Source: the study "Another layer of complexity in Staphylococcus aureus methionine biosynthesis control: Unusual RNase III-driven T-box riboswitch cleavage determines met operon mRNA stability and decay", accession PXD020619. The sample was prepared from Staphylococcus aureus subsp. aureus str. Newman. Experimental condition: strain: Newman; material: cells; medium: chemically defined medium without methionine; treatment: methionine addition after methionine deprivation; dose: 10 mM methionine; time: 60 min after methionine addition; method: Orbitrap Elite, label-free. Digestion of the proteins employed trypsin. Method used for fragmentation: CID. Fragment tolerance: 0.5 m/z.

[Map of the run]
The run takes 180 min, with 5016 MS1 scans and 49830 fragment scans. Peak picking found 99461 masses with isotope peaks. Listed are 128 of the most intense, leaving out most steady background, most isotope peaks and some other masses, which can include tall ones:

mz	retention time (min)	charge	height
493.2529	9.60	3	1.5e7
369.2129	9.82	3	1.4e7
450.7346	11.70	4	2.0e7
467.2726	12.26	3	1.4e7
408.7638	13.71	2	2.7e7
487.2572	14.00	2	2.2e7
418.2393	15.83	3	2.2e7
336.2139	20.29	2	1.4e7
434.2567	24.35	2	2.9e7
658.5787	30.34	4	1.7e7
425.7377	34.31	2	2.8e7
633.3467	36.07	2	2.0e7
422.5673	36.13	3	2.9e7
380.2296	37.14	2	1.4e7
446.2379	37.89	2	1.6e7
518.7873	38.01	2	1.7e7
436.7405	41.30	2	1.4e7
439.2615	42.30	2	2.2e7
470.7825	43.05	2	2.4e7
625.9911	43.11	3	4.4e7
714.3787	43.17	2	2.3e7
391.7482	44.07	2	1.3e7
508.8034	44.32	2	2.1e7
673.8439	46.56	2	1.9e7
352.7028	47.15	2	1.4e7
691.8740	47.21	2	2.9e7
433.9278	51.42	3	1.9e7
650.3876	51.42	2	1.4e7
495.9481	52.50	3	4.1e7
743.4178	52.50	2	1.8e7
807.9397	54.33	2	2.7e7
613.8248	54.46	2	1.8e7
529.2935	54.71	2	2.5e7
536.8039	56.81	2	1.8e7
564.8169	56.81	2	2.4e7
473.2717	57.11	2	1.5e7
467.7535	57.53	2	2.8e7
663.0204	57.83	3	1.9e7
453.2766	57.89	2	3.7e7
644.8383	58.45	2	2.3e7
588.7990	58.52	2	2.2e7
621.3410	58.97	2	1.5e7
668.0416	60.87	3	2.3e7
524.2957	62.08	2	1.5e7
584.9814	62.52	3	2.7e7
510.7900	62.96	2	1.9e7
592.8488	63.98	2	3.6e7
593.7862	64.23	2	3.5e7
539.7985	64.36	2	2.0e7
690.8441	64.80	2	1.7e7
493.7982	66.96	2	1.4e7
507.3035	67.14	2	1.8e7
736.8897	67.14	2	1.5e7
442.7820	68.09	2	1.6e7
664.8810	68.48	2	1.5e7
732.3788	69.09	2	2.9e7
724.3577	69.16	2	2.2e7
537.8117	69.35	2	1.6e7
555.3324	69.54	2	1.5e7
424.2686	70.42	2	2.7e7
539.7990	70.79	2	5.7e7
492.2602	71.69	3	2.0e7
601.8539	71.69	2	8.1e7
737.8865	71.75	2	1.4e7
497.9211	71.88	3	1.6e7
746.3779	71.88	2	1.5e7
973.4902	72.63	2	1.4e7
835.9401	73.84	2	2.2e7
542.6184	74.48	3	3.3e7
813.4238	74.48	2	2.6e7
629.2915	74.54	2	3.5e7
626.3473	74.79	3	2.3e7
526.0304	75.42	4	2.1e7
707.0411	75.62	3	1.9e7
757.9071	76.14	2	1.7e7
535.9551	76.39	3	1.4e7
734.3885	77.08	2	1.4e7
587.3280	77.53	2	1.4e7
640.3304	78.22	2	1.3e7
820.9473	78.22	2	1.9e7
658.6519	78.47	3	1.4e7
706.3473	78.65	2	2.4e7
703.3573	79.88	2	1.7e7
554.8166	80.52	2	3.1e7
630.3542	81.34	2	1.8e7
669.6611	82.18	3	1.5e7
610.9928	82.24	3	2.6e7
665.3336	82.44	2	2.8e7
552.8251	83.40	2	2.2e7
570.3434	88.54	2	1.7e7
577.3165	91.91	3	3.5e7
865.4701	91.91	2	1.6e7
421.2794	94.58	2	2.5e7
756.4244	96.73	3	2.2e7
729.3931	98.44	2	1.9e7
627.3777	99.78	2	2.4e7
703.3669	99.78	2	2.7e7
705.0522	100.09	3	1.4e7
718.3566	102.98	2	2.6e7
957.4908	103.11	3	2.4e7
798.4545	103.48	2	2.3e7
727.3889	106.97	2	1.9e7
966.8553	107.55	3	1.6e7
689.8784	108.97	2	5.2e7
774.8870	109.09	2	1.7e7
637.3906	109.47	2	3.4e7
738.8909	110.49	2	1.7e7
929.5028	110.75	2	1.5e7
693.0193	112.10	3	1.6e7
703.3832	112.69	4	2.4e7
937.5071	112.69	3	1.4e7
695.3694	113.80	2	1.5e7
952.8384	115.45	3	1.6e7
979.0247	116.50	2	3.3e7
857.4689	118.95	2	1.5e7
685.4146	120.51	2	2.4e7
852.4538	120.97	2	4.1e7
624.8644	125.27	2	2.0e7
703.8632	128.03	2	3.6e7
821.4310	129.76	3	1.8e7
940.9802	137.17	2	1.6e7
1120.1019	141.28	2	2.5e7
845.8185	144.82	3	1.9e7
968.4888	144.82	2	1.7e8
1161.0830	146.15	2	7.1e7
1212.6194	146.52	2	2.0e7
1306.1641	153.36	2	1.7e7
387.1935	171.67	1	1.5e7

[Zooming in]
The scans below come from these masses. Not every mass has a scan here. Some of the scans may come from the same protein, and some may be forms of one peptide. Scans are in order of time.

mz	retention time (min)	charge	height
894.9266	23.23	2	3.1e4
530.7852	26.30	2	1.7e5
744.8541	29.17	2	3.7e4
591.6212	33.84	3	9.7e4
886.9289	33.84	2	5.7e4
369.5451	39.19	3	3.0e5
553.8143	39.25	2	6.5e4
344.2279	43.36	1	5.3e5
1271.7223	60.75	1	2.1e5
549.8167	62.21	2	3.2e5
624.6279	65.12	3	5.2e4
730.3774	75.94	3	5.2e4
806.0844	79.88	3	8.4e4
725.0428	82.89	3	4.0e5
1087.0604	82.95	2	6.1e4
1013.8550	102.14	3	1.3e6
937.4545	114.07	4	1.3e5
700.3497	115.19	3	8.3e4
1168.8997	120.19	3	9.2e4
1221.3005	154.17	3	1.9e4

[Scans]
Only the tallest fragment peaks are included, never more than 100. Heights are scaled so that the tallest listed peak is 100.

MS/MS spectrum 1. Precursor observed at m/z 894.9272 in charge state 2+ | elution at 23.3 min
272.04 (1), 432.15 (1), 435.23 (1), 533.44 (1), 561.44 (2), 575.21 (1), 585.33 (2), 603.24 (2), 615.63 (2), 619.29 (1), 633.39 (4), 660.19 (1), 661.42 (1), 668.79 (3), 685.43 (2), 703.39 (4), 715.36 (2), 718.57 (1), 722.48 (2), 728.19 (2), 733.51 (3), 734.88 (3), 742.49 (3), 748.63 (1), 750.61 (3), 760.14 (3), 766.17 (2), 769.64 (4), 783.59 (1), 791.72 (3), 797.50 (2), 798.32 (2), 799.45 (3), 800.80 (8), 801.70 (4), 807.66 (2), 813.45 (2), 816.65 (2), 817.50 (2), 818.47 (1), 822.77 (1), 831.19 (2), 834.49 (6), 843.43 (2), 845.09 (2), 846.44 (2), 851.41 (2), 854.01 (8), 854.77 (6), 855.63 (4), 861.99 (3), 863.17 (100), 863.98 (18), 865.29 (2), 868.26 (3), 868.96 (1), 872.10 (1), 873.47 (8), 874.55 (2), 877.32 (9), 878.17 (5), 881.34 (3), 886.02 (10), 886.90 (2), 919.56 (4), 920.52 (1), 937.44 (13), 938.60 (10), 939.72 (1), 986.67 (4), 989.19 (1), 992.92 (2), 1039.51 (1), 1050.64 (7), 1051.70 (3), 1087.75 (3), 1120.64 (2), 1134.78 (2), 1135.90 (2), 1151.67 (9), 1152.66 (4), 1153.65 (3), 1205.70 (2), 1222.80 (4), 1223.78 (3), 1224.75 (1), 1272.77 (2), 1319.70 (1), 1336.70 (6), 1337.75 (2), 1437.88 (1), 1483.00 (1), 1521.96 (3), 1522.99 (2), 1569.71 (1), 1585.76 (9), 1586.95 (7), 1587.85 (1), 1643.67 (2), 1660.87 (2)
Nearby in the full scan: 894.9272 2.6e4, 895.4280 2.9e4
Putative peptide: STTYNATIGM[Oxidation]ATNKDGK
Conf.: 0.99
Annotation:
561.44  y5
668.79  y13(2+)
733.51  y7
750.61  y14(2+)
834.49  b8-18
886.02  prec-18(2+)
919.56  y9-18
937.44  y9
1050.64  y10
1051.70  y10 M+1
1151.67  y11
1152.66  y11 M+1
1222.80  y12
1223.78  y12 M+1
1336.70  y13
1337.75  y13 M+1
1585.76  b15
1586.95  b15 M+1

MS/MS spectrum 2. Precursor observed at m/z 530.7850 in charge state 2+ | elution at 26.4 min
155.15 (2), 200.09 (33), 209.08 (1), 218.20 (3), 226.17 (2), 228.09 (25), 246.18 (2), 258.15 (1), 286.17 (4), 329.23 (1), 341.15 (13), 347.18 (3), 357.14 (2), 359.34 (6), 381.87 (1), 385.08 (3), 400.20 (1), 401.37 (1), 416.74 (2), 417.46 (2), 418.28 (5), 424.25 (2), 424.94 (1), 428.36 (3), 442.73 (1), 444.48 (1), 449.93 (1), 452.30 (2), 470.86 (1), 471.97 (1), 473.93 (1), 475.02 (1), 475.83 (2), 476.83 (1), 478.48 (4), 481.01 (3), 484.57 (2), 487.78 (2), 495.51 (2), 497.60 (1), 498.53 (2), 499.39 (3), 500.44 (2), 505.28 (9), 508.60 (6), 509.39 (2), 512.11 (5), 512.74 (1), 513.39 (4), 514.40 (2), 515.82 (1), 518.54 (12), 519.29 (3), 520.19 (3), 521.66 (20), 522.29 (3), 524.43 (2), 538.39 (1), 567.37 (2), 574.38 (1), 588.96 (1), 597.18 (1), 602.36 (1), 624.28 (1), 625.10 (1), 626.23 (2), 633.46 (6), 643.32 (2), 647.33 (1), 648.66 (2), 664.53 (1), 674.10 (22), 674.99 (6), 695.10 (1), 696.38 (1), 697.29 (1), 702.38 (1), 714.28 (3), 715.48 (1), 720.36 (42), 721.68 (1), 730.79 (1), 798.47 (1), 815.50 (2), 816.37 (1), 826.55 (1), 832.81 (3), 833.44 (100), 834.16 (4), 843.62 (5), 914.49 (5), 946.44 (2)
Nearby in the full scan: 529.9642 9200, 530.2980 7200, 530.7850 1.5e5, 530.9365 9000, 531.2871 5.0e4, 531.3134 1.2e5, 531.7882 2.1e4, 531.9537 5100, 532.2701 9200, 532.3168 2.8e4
Putative peptide: [Carbamidomethyl]-GILSQSAEAK
Conf.: 0.80
Annotation:
200.09  a2
218.20  y2
228.09  b2
341.15  b3
347.18  y3
418.28  y4
428.36  b4
505.28  y5
521.66  prec-18(2+)
633.46  y6
643.32  b6
714.28  b7
720.36  y7
833.44  y8
843.62  b8
914.49  b9
946.44  y9

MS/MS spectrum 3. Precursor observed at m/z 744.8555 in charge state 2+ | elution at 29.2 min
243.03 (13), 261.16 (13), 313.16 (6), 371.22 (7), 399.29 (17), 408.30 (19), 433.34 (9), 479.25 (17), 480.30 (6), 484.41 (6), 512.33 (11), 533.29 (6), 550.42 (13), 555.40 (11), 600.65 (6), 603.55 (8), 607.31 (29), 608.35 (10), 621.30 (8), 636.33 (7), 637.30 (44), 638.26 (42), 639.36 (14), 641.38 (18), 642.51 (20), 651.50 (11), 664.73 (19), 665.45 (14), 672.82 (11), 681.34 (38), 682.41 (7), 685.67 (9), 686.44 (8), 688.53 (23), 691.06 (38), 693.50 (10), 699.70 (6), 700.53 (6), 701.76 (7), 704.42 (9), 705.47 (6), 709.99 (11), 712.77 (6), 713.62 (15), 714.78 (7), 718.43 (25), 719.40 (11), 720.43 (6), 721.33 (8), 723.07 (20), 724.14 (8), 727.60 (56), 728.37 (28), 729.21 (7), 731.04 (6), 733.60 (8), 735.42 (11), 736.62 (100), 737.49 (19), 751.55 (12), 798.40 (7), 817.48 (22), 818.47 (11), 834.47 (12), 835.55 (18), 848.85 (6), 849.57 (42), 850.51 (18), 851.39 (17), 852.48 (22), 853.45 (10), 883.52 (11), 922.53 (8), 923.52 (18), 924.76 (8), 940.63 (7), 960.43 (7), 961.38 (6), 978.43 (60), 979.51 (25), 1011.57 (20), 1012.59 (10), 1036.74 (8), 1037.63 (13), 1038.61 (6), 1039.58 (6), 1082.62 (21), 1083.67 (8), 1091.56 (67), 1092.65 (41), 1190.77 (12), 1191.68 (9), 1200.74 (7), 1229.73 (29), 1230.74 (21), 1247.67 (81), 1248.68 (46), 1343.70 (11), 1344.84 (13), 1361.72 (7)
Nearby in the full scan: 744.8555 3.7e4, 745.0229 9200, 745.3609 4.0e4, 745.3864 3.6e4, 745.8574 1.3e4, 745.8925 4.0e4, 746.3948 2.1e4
Against scan 1, this peptide measures about 300.14 Da lighter. Shifted by that mass: scan 1's y5 to 261.16 (y2 here), y7 to 433.34 (y4 here), y9 to 637.30 (y6 here), y12 to 922.53 (y9 here), y13 to 1036.74 (y10 here).
Putative peptide: STTYNATIGM[Oxidation]ATNK
Conf.: 0.99
Annotation:
261.16  y2
433.34  y4
621.30  b6-17
637.30  y6
721.33  b7-18
834.47  b8-18 or y8-17
852.48  b8
853.45  b8 M+1
922.53  y9
1036.74  y10
1039.58  b10-17

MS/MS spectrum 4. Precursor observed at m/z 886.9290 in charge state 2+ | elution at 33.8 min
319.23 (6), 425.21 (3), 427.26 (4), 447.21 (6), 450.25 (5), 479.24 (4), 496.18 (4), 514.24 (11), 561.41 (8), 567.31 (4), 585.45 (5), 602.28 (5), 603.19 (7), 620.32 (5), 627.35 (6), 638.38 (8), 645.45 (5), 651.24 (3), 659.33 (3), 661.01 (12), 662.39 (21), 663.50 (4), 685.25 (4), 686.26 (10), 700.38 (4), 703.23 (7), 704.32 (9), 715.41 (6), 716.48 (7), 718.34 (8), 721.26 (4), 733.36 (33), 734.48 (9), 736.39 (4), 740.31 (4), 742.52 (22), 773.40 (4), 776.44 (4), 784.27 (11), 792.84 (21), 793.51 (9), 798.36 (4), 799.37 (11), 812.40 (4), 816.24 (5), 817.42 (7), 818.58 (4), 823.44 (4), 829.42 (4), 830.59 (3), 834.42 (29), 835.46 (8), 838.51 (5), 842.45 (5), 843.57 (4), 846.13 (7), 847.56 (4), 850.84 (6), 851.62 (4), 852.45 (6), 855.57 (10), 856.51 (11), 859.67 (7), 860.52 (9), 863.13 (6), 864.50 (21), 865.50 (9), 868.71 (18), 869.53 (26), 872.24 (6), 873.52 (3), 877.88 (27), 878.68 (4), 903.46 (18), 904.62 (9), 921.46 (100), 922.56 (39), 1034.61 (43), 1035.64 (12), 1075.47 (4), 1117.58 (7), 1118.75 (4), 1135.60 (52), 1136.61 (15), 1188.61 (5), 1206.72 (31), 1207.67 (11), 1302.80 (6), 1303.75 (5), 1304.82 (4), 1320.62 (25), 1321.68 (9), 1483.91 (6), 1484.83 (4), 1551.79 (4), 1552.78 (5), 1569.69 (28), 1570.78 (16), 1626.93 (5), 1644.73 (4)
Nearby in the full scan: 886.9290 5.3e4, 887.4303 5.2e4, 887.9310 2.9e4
Compared with scan 1, this peptide measures about 16.00 Da lighter. The peaks in common include that scan's y5 and y7. Moved by the same mass: that scan's b15 to 1569.69, y9 to 921.46, y10 to 1034.61, y11 to 1135.60, y12 to 1206.72.
Putative peptide: STTYNATIGMATNKDGK
Conf.: 0.99
Annotation:
319.23  y3
425.21  a4
447.21  y4
561.41  y5
567.31  b5
620.32  b6-18
638.38  b6
661.01  y13(2+)
662.39  y6
663.50  y6 M+1
715.41  y7-18
721.26  b7-18
733.36  y7
734.48  y7 M+1
742.52  y14(2+)
792.84  y15(2+)
834.42  b8-18
852.45  b8
864.50  y8
865.50  y8 M+1
877.88  prec-18(2+)
903.46  y9-18
904.62  y9-18 M+1
921.46  y9
922.56  y9 M+1
1034.61  y10
1035.64  y10 M+1
1117.58  y11-18
1118.75  y11-18 M+1
1135.60  y11
1136.61  y11 M+1
1188.61  y12-18
1206.72  y12
1207.67  y12 M+1
1320.62  y13
1321.68  y13 M+1
1551.79  b15-18
1552.78  b15-17
1569.69  b15
1570.78  b15 M+1

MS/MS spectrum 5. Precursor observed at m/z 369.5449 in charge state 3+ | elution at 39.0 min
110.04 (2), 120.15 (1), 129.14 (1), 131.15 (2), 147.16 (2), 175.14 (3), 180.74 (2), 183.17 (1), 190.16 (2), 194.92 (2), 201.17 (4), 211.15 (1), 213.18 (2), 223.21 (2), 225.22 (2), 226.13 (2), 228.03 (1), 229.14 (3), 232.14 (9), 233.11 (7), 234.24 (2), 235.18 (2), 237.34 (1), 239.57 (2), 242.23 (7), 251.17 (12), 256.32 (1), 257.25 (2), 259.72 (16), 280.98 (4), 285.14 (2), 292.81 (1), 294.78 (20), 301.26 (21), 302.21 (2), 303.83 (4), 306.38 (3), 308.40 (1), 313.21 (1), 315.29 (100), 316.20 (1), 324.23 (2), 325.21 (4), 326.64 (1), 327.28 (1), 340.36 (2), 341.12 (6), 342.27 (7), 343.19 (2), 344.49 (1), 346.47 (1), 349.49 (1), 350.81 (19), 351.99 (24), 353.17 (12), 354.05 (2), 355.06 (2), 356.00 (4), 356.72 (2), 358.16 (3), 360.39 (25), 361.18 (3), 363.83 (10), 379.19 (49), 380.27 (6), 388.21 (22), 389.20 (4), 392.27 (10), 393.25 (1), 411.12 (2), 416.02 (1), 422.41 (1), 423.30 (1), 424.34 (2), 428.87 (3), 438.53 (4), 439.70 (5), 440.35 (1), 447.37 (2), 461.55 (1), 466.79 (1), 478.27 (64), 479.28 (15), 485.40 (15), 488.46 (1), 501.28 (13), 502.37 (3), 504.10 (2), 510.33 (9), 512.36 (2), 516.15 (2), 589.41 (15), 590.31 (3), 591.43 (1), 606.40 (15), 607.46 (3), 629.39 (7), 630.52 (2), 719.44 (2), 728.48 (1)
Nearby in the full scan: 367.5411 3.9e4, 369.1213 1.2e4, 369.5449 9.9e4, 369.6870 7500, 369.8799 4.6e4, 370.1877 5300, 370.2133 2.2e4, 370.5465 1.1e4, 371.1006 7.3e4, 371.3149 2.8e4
Putative peptide: HIHLQVFGR
Conf.: 0.99
Annotation:
175.14  y1
232.14  y2
251.17  b2 or b4(2+)
303.83  y5(2+)
315.29  b5(2+)
360.39  y6(2+)
363.83  prec-18(3+)
379.19  y3
380.27  y3 M+1
388.21  b3
389.20  b3 M+1
428.87  y7(2+)
478.27  y4
479.28  y4 M+1
485.40  y8(2+)
501.28  b4
502.37  b4 M+1
606.40  y5
607.46  y5 M+1
629.39  b5
630.52  b5 M+1

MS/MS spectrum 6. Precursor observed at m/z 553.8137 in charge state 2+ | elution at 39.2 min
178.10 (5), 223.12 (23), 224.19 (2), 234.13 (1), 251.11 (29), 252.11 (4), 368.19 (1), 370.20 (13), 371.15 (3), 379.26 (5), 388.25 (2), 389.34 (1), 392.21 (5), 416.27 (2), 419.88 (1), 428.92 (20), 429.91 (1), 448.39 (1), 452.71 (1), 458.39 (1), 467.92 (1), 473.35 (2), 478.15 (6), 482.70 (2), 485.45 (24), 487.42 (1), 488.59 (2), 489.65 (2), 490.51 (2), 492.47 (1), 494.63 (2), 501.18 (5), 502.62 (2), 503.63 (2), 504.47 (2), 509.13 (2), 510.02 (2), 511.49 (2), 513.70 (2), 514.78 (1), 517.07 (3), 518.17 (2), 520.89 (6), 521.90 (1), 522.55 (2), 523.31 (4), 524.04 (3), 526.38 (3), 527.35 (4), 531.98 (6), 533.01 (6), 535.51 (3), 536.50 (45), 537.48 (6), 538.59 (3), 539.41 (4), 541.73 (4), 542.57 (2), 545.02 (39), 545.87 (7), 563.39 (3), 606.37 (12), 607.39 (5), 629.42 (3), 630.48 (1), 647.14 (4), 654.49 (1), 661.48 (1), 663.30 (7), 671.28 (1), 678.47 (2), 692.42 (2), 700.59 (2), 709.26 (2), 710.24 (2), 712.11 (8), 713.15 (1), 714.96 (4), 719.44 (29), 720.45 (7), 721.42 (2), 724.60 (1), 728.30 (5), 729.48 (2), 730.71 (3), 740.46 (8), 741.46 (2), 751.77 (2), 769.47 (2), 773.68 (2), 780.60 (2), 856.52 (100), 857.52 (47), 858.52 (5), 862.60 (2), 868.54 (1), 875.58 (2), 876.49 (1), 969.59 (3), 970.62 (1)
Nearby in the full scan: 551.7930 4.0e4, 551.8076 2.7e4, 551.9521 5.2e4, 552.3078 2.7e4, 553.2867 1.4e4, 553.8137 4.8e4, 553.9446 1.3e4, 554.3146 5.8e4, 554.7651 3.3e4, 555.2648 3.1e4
Same neutral mass as scan 5, in a different charge state and at about the same time. The peaks in common include scan 5's b5, y3, y5, y7(2+) and y8(2+).
Putative peptide: HIHLQVFGR
Conf.: 0.99
Annotation:
223.12  a2
251.11  b2
370.20  b3-18
371.15  b3-18 M+1
379.26  y3
428.92  y7(2+)
473.35  a4
485.45  y8(2+)
545.02  prec-18(2+)
606.37  y5
607.39  y5 M+1
629.42  b5
630.48  b5 M+1
719.44  y6
720.45  y6 M+1
856.52  y7
857.52  y7 M+1
969.59  y8
970.62  y8 M+1

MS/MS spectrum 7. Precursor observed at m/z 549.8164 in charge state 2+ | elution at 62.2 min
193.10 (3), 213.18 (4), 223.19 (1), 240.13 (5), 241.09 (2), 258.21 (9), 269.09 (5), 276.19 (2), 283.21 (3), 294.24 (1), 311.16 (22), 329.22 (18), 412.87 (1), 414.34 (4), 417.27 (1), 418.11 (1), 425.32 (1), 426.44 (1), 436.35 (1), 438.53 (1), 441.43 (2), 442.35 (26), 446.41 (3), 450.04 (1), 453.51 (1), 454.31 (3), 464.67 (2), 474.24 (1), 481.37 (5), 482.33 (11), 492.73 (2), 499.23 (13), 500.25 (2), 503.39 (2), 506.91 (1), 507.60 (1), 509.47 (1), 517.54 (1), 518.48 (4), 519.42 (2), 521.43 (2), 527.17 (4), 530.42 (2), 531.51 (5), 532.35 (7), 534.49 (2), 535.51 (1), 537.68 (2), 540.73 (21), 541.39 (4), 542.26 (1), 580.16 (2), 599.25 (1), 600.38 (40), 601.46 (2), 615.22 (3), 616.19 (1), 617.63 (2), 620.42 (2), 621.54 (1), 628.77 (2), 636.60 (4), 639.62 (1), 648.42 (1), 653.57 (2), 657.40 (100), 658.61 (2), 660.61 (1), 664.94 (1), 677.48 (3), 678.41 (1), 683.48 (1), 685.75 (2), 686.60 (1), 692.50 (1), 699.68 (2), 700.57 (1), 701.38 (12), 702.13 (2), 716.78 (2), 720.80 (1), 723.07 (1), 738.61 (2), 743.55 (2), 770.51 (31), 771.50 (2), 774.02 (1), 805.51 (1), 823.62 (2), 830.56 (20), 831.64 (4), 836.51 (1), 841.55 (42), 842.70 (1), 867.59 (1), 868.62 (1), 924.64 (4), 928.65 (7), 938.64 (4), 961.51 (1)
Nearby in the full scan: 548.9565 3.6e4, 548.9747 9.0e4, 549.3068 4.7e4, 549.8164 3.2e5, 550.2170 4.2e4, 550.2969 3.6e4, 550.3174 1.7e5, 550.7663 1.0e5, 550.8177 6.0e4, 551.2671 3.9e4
Putative peptide: EQAIQLIQR
Conf.: 0.50
Annotation:
240.13  b2-18
258.21  b2
311.16  b3-18
329.22  b3
414.34  a4
442.35  b4
540.73  prec-18(2+)
657.40  y5
770.51  y6
771.50  y6 M+1
823.62  y7-18
841.55  y7
842.70  y7 M+1
924.64  b8

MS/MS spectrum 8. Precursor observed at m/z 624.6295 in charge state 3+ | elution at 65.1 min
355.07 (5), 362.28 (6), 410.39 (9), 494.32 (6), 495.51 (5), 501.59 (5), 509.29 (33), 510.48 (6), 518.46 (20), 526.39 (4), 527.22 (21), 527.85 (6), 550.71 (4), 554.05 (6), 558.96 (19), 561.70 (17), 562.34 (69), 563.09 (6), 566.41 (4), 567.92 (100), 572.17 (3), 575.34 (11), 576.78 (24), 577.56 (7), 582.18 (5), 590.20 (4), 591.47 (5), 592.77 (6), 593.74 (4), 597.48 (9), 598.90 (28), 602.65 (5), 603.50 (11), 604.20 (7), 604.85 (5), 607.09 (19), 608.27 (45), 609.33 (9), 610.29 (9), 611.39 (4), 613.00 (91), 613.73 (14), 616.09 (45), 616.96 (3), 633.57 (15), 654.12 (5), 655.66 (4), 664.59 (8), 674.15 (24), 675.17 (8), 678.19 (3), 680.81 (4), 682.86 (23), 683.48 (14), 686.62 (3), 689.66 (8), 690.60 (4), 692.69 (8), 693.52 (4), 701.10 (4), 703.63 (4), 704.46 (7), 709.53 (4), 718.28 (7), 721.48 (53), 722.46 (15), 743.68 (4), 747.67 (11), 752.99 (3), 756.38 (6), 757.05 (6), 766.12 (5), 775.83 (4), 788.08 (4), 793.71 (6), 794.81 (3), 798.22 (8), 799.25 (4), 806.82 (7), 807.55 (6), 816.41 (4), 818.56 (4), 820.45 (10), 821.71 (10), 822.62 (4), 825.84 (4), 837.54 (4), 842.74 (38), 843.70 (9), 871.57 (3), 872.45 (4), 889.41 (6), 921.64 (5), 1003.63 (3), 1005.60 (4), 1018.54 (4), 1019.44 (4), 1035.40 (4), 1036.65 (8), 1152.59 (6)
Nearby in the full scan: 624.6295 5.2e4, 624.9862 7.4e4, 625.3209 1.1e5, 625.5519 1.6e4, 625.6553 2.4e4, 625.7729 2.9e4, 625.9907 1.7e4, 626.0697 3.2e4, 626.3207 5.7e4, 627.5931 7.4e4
Putative peptide: Q[Deamidated]TAYTTAVNEAEAM[Oxidation]INK
Conf.: 0.65
Could also be: QTAYTTAVN[Deamidated]EAEAM[Oxidation]INK (0.15)
The peaks do not settle the modification site.
Annotation, assuming the first:
410.39  b8-18(2+)
509.29  y9-18(2+)
518.46  y9(2+)
558.96  y10-18(2+)
567.92  y10(2+)
575.34  y5-17
603.50  y11(2+)
721.48  y6
722.46  y6 M+1
821.71  y15(2+)
837.54  b8
1035.40  y9

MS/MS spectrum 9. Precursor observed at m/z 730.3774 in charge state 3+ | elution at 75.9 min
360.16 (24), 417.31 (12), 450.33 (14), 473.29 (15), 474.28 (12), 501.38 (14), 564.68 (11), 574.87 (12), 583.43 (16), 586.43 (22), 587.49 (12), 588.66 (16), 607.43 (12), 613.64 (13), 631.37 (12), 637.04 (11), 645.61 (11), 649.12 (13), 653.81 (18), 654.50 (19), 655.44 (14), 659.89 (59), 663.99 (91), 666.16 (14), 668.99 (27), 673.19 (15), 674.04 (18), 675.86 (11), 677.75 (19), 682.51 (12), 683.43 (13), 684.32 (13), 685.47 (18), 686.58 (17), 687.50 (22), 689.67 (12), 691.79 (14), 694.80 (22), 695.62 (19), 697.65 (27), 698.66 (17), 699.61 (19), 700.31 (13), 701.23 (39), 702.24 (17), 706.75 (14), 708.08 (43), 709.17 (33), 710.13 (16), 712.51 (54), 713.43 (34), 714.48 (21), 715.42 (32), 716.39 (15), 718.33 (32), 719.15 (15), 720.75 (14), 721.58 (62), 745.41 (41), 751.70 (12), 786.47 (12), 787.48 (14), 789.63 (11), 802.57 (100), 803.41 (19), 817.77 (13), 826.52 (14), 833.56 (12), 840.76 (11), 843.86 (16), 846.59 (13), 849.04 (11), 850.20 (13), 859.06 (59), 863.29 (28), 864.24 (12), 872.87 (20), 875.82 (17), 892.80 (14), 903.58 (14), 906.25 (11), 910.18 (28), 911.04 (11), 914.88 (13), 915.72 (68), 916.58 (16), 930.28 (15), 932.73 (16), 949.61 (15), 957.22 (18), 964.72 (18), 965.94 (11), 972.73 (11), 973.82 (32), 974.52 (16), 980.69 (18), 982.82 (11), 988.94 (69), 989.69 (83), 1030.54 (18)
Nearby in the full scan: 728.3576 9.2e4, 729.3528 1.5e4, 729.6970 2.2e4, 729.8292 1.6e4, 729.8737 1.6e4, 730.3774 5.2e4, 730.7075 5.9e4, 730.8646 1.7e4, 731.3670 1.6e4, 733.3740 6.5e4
Putative peptide: VIM[Oxidation]ILNYPNNPTGYTPTHK
Conf.: 0.99
Annotation:
360.16  b3
473.29  b4
501.38  y9(2+)
583.43  y5
586.43  b5
659.89  y17(3+)
663.99  y12(2+)
700.31  b6
745.41  y13(2+)
802.57  y14(2+)
859.06  y15(2+)
915.72  y16(2+)
988.94  y17(2+)

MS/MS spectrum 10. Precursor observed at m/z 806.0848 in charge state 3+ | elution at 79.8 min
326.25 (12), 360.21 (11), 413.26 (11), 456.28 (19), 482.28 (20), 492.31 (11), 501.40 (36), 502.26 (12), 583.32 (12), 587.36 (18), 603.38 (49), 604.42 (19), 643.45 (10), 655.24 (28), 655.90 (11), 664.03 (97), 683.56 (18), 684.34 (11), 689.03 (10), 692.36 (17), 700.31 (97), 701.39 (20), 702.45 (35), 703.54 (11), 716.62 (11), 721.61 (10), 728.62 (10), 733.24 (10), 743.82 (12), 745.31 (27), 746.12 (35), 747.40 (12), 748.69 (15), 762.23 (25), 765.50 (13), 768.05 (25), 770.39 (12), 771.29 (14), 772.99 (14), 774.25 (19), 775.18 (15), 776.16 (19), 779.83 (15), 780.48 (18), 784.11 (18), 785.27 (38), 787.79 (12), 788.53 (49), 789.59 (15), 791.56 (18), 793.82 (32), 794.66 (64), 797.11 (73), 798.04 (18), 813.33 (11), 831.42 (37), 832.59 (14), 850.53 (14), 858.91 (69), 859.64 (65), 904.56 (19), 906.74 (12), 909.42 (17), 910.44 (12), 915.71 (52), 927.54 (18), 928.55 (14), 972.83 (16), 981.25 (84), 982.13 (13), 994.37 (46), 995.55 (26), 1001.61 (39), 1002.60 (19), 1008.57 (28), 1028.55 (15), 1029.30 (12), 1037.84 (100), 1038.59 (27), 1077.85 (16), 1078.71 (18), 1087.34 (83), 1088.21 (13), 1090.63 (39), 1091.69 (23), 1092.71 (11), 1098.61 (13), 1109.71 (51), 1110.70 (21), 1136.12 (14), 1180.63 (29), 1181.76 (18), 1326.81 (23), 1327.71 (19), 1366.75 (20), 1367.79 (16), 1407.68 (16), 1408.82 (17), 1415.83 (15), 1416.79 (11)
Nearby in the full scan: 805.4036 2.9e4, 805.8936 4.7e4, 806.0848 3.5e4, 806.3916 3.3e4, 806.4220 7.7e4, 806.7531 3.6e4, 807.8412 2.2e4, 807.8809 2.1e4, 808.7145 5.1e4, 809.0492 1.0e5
Against scan 9, the neutral mass is about 227.12 Da heavier. The peaks in common include that scan's y5, y9(2+), y12(2+), y13(2+), y15(2+) and y16(2+). Shifted by that mass: that scan's b3 to 587.36 (b5 here), b4 to 700.31 (b6 here), b5 to 813.33 (b7 here), b6 to 927.54 (b8 here).
Putative peptide: DKVIMILNYPNNPTGYTPTHK
Conf.: 0.99
Annotation:
456.28  b4
482.28  y4
501.40  y9(2+)
583.32  y5
587.36  b5
664.03  y12(2+)
700.31  b6
701.39  b6 M+1
745.31  y13(2+)
813.33  b7
858.91  y15(2+)
904.56  y8
915.71  y16(2+)
927.54  b8
981.25  y17(2+)
1001.61  y9
1002.60  y9 M+1
1037.84  y18(2+)
1087.34  y19(2+)
1090.63  b9
1091.69  b9 M+1
1326.81  y12
1327.71  y12 M+1
1415.83  b12
1416.79  b12 M+1

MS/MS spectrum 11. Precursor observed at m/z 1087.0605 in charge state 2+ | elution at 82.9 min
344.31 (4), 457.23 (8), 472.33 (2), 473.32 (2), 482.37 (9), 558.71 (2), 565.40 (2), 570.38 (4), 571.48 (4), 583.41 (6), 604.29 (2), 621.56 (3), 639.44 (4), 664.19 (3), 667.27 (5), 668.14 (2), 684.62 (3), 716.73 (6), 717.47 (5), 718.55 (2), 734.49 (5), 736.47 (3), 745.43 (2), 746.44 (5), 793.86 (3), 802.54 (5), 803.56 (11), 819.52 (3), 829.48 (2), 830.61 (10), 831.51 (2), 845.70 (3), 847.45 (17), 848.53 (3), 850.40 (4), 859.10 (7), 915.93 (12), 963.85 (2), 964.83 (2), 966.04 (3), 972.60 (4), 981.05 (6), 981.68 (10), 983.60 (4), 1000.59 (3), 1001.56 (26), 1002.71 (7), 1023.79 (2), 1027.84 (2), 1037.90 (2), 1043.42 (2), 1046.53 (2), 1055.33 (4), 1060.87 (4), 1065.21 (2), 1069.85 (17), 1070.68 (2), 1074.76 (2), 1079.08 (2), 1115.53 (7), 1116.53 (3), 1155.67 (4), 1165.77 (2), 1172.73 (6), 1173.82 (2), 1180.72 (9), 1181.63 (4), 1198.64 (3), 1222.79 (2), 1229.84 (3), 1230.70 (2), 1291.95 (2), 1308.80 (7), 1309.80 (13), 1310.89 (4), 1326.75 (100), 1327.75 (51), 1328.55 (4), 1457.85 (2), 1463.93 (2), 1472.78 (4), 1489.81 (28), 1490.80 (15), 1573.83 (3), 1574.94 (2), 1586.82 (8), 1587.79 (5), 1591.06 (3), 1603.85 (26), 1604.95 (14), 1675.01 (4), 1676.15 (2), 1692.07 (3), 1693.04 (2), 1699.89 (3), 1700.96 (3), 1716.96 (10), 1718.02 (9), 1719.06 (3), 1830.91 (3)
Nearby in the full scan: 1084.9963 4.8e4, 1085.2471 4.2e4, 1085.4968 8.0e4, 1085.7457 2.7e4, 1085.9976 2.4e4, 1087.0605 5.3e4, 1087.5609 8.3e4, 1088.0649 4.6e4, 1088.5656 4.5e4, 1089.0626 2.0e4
Compared with scan 9, this peptide measures about 16.00 Da lighter. Recurring here: scan 9's y5, y14(2+), y15(2+) and y16(2+). Moved by the same mass, divided by the ion's charge: that scan's b3 to 344.31, b4 to 457.23, b5 to 570.38, b6 to 684.62, y17(2+) to 981.05.
Putative peptide: VIMILNYPNNPTGYTPTHK
Conf.: 0.99
Annotation:
344.31  b3
457.23  b4
482.37  y4
565.40  y5-18
570.38  b5
583.41  y5
684.62  b6
746.44  y6
802.54  y14(2+)
803.56  y7
819.52  a7
829.48  b7-18
830.61  b7-17
831.51  b7-17 M+1
847.45  b7
848.53  b7 M+1
859.10  y15(2+)
915.93  y16(2+)
981.05  y17(2+)
983.60  y9-18
1001.56  y9
1002.71  y9 M+1
1155.67  b10-17
1172.73  b10
1173.82  b10 M+1
1308.80  y12-18
1309.80  y12-17
1310.89  y12-17 M+1
1326.75  y12
1327.75  y12 M+1
1472.78  y13-17
1489.81  y13
1490.80  y13 M+1
1573.83  b14-17
1574.94  b14-17 M+1
1586.82  y14-17
1587.79  y14-17 M+1
1603.85  y14
1604.95  y14 M+1
1692.07  b15
1693.04  b15 M+1
1699.89  y15-17
1700.96  y15-17 M+1
1716.96  y15
1718.02  y15 M+1

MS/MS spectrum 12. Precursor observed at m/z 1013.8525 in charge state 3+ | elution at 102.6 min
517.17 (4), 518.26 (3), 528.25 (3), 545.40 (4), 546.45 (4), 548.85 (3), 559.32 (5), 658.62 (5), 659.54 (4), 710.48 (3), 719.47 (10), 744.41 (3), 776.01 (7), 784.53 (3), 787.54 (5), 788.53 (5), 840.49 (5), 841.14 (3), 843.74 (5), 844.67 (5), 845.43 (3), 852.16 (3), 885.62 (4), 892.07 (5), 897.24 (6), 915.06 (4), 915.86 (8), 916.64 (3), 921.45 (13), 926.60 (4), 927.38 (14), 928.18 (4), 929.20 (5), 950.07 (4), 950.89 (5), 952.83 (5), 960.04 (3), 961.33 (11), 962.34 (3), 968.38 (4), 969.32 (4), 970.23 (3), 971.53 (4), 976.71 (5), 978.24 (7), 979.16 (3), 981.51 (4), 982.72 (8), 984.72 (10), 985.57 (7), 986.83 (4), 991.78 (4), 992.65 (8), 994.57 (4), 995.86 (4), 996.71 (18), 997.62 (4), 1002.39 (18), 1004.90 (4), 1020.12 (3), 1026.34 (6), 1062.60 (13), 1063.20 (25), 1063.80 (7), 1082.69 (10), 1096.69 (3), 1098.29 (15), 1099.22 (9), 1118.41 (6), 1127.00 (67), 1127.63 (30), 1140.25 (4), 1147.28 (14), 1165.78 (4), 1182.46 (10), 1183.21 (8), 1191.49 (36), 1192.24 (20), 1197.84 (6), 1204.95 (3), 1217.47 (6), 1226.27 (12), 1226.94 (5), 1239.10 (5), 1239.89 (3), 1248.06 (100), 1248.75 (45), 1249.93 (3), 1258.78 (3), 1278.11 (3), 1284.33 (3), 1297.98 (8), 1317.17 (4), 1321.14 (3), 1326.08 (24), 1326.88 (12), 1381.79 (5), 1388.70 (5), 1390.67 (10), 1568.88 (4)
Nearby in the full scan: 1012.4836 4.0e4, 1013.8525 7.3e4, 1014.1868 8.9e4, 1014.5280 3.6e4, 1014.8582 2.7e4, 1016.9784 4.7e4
Putative peptide: FIQGVIEGASPASN[Deamidated]VTSHQLEELELNQK
Conf.: 0.45
Could also be: FIQGVIEGASPASNVTSHQ[Deamidated]LEELELNQK (0.20); FIQGVIEGASPASNVTSHQLEELELNQK at M+1 (0.10); FIQGVIEGASPASNVTSHQLEELELN[Deamidated]QK (0.05)
Annotation, assuming the first:
744.41  y6
1002.39  y8 or b10
1063.20  y19(2+)
1127.00  y21(2+)
1182.46  y22-18(2+)
1191.49  y22(2+)
1248.06  y23(2+)
1297.98  y24(2+)
1326.08  y25(2+) or b25(2+)
1390.67  y26(2+)

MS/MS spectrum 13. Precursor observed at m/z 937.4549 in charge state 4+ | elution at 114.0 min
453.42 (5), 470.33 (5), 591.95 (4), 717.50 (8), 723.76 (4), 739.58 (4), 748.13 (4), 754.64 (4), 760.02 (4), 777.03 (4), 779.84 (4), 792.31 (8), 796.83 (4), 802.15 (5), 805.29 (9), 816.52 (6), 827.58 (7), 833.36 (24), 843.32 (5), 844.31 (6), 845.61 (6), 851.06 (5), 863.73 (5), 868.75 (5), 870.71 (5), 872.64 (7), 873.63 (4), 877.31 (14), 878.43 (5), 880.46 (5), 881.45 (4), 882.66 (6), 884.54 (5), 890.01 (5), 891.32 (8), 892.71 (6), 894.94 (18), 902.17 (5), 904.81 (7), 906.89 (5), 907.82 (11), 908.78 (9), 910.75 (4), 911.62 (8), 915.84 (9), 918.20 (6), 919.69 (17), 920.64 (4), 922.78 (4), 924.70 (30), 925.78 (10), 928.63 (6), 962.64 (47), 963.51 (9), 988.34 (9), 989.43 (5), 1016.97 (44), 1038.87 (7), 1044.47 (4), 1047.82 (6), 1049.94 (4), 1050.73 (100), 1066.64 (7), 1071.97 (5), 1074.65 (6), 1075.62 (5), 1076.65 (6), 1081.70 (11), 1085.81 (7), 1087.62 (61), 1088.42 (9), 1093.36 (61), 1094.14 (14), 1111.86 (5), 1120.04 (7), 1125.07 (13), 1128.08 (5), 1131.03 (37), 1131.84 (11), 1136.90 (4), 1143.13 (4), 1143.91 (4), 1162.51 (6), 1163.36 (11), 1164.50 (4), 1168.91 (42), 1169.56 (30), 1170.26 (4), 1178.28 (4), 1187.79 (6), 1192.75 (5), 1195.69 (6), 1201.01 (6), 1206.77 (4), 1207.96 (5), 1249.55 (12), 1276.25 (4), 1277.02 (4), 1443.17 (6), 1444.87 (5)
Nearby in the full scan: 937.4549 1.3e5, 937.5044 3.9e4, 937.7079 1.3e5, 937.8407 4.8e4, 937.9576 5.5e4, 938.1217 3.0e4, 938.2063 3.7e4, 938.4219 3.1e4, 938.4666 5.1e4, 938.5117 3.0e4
Putative peptide: NGANLQTYPIFDKDGHYTTDSLVEALQSYNKDK at M+1
Conf.: 0.85
Could also be: N[Deamidated]GANLQTYPIFDKDGHYTTDSLVEALQSYNKDK (0.05)
The 1 Da shift has two readings: isotope or deamidation.
Annotation, assuming the first:
470.33  b5
962.64  y25(3+)
988.34  y17(2+)
1016.97  y26(3+)
1066.64  y9
1081.70  b29(3+)
1093.36  y28(3+)
1131.03  y29(3+)
1168.91  y30(3+)
1195.69  y10
1206.77  y21(2+)

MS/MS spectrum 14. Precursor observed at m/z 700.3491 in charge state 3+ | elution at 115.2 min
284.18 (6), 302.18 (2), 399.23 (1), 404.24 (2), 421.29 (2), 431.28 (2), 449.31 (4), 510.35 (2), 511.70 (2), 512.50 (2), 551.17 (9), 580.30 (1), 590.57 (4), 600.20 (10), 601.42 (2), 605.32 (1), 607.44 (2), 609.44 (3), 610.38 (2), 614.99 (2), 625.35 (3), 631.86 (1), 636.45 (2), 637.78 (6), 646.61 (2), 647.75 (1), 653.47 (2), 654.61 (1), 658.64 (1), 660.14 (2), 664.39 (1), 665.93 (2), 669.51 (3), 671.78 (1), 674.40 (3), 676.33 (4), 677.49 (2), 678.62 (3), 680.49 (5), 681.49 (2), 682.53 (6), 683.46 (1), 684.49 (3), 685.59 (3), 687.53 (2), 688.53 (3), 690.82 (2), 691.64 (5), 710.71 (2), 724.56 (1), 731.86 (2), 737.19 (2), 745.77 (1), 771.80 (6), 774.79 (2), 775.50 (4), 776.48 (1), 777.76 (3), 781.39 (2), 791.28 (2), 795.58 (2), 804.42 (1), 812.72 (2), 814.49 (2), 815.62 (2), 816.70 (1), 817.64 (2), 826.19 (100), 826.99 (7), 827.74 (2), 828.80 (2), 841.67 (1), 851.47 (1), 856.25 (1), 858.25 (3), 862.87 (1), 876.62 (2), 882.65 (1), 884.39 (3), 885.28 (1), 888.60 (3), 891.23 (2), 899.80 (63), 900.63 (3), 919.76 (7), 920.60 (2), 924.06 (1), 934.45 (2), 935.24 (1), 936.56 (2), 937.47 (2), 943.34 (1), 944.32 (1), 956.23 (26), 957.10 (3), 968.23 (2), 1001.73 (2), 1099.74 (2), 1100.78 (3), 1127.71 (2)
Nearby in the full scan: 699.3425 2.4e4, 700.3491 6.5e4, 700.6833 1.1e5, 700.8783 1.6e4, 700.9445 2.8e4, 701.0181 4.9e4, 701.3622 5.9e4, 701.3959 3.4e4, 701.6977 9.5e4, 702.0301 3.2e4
Putative peptide: unidentified

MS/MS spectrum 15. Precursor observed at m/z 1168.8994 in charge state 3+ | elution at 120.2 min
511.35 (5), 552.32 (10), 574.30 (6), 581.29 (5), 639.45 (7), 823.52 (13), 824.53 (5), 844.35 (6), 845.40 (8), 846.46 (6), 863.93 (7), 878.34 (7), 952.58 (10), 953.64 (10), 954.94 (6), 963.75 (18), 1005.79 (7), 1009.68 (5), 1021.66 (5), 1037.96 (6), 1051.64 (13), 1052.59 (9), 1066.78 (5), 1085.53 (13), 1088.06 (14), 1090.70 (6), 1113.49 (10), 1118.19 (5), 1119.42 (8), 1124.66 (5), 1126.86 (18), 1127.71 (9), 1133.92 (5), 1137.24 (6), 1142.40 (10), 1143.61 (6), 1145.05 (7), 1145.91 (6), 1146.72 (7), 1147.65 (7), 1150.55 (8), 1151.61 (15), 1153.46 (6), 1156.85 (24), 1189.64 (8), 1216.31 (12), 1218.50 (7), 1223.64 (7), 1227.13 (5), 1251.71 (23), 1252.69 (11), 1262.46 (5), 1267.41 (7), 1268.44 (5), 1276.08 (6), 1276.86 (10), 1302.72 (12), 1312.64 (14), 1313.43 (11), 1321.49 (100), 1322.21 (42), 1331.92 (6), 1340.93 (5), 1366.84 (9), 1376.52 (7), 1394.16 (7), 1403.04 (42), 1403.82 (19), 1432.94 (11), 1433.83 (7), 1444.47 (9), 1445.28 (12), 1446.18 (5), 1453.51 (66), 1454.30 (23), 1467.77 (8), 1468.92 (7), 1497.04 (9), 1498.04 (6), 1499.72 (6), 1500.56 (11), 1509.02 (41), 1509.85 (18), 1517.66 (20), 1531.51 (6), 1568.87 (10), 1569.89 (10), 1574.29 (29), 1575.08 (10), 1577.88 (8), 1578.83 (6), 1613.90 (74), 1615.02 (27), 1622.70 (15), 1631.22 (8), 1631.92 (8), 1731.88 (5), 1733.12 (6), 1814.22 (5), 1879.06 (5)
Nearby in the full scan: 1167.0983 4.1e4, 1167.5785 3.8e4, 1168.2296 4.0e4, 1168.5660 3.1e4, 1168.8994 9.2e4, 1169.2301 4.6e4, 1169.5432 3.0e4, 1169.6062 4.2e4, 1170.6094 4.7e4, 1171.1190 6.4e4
Putative peptide: NGANLQ[Deamidated]TYPIFDKDGHYTTDSLVEALQSYNK at M+1
Conf.: 0.55
Could also be: N[Deamidated]GANLQTYPIFDKDGHYTTDSLVEALQSYNK at M+1 (0.15); NGANLQTYPIFDKDGHYTTDSLVEALQSYNK at M+2 (0.10); NGAN[Deamidated]LQTYPIFDKDGHYTTDSLVEALQSYNK at M+1 (0.05)
The 1 Da shift has two readings: isotope or deamidation.
Annotation, assuming the first:
511.35  y4
581.29  b6-18
639.45  y5
823.52  y7
824.53  y7 M+1
845.40  b8-18
952.58  y8
963.75  y17(2+)
1051.64  y9
1052.59  y9 M+1
1088.06  y28(3+)
1142.40  y20(2+)
1146.72  y10-18
1216.31  y21(2+)
1227.13  b22(2+)
1251.71  y11
1252.69  y11 M+1
1276.86  b23(2+)
1321.49  y23(2+)
1366.84  y12
1403.04  y24(2+)
1444.47  y25-18(2+)
1453.51  y25(2+)
1467.77  y13
1468.92  y13 M+1
1509.02  y26-18(2+)
1517.66  y26(2+)
1568.87  y14
1569.89  y14 M+1
1574.29  y27(2+)
1631.22  y28(2+)
1731.88  y15

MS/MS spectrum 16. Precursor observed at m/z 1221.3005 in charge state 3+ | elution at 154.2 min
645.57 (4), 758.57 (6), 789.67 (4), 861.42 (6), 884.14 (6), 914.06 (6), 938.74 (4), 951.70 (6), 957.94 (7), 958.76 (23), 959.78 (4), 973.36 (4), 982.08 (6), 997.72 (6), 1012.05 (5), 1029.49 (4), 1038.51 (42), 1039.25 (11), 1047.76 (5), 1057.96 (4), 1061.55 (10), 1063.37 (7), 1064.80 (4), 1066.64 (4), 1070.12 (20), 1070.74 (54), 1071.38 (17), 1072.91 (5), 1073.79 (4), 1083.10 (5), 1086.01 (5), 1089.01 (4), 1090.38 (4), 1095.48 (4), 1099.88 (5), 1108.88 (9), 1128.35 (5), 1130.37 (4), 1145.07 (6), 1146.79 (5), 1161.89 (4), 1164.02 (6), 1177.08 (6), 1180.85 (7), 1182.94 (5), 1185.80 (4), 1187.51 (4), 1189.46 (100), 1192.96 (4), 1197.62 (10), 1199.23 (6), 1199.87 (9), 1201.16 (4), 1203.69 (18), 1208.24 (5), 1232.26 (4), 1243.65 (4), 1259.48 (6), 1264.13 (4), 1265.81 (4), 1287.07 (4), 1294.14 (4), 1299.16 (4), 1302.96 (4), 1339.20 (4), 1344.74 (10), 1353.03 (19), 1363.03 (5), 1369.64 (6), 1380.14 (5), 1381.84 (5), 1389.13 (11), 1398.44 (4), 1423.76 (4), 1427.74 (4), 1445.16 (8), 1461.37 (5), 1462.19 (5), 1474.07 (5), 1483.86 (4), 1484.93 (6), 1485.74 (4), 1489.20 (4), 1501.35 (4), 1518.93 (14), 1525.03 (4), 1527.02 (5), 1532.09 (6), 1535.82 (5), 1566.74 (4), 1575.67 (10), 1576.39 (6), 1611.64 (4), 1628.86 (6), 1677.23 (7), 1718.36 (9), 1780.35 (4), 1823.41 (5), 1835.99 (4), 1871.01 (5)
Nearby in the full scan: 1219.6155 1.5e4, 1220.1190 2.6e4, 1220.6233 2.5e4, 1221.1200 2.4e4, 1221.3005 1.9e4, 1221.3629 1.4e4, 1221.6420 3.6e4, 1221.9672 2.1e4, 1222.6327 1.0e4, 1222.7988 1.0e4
Putative peptide: unidentified

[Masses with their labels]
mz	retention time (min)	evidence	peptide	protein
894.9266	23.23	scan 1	STTYNATIGM[Oxidation]ATNKDGK	Aspartate transaminase (A0A0H3K9C1)
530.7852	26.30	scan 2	[Carbamidomethyl]-GILSQSAEAK (uncertain)	Aspartate transaminase (A0A0H3K9C1), if the peptide is right
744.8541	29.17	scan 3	STTYNATIGM[Oxidation]ATNK	Aspartate transaminase (A0A0H3K9C1)
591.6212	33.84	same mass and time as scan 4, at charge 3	STTYNATIGMATNKDGK	Aspartate transaminase (A0A0H3K9C1)
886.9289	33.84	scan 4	STTYNATIGMATNKDGK	Aspartate transaminase (A0A0H3K9C1)
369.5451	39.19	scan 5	HIHLQVFGR	acyP
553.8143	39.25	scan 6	HIHLQVFGR	acyP
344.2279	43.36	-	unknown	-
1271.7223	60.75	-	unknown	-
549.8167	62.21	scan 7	EQAIQLIQR (uncertain)	a variant or close relative of Extracellular matrix-binding protein ebh (A0AAP7YW21), if the peptide is right
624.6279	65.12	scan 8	Q[Deamidated]TAYTTAVNEAEAM[Oxidation]INK (uncertain)	Extracellular matrix-binding protein ebh (A0AAP7YW21), if the peptide is right
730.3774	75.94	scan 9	VIM[Oxidation]ILNYPNNPTGYTPTHK	Aspartate transaminase (A0A0H3K9C1)
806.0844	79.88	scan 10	DKVIMILNYPNNPTGYTPTHK	Aspartate transaminase (A0A0H3K9C1)
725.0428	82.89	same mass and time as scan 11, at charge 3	VIMILNYPNNPTGYTPTHK	Aspartate transaminase (A0A0H3K9C1)
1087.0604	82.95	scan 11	VIMILNYPNNPTGYTPTHK	Aspartate transaminase (A0A0H3K9C1)
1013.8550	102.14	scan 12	FIQGVIEGASPASN[Deamidated]VTSHQLEELELNQK (only a guess)	acyP, if the peptide is right
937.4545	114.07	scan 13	NGANLQTYPIFDKDGHYTTDSLVEALQSYNKDK at M+1	Aspartate transaminase (A0A0H3K9C1)
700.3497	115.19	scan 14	unknown	-
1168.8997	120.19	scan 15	NGANLQ[Deamidated]TYPIFDKDGHYTTDSLVEALQSYNK at M+1 (uncertain)	Aspartate transaminase (A0A0H3K9C1)
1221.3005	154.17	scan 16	unknown	-

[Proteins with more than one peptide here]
- Scans 1, 3, 4, 9, 10, 11, 13 and 15: 6 peptides of Aspartate transaminase (NWMN_1871, A0A0H3K9C1). These scans cover residues 45-61 and 156-207 of its 428 residues. Scan 2 may belong here too.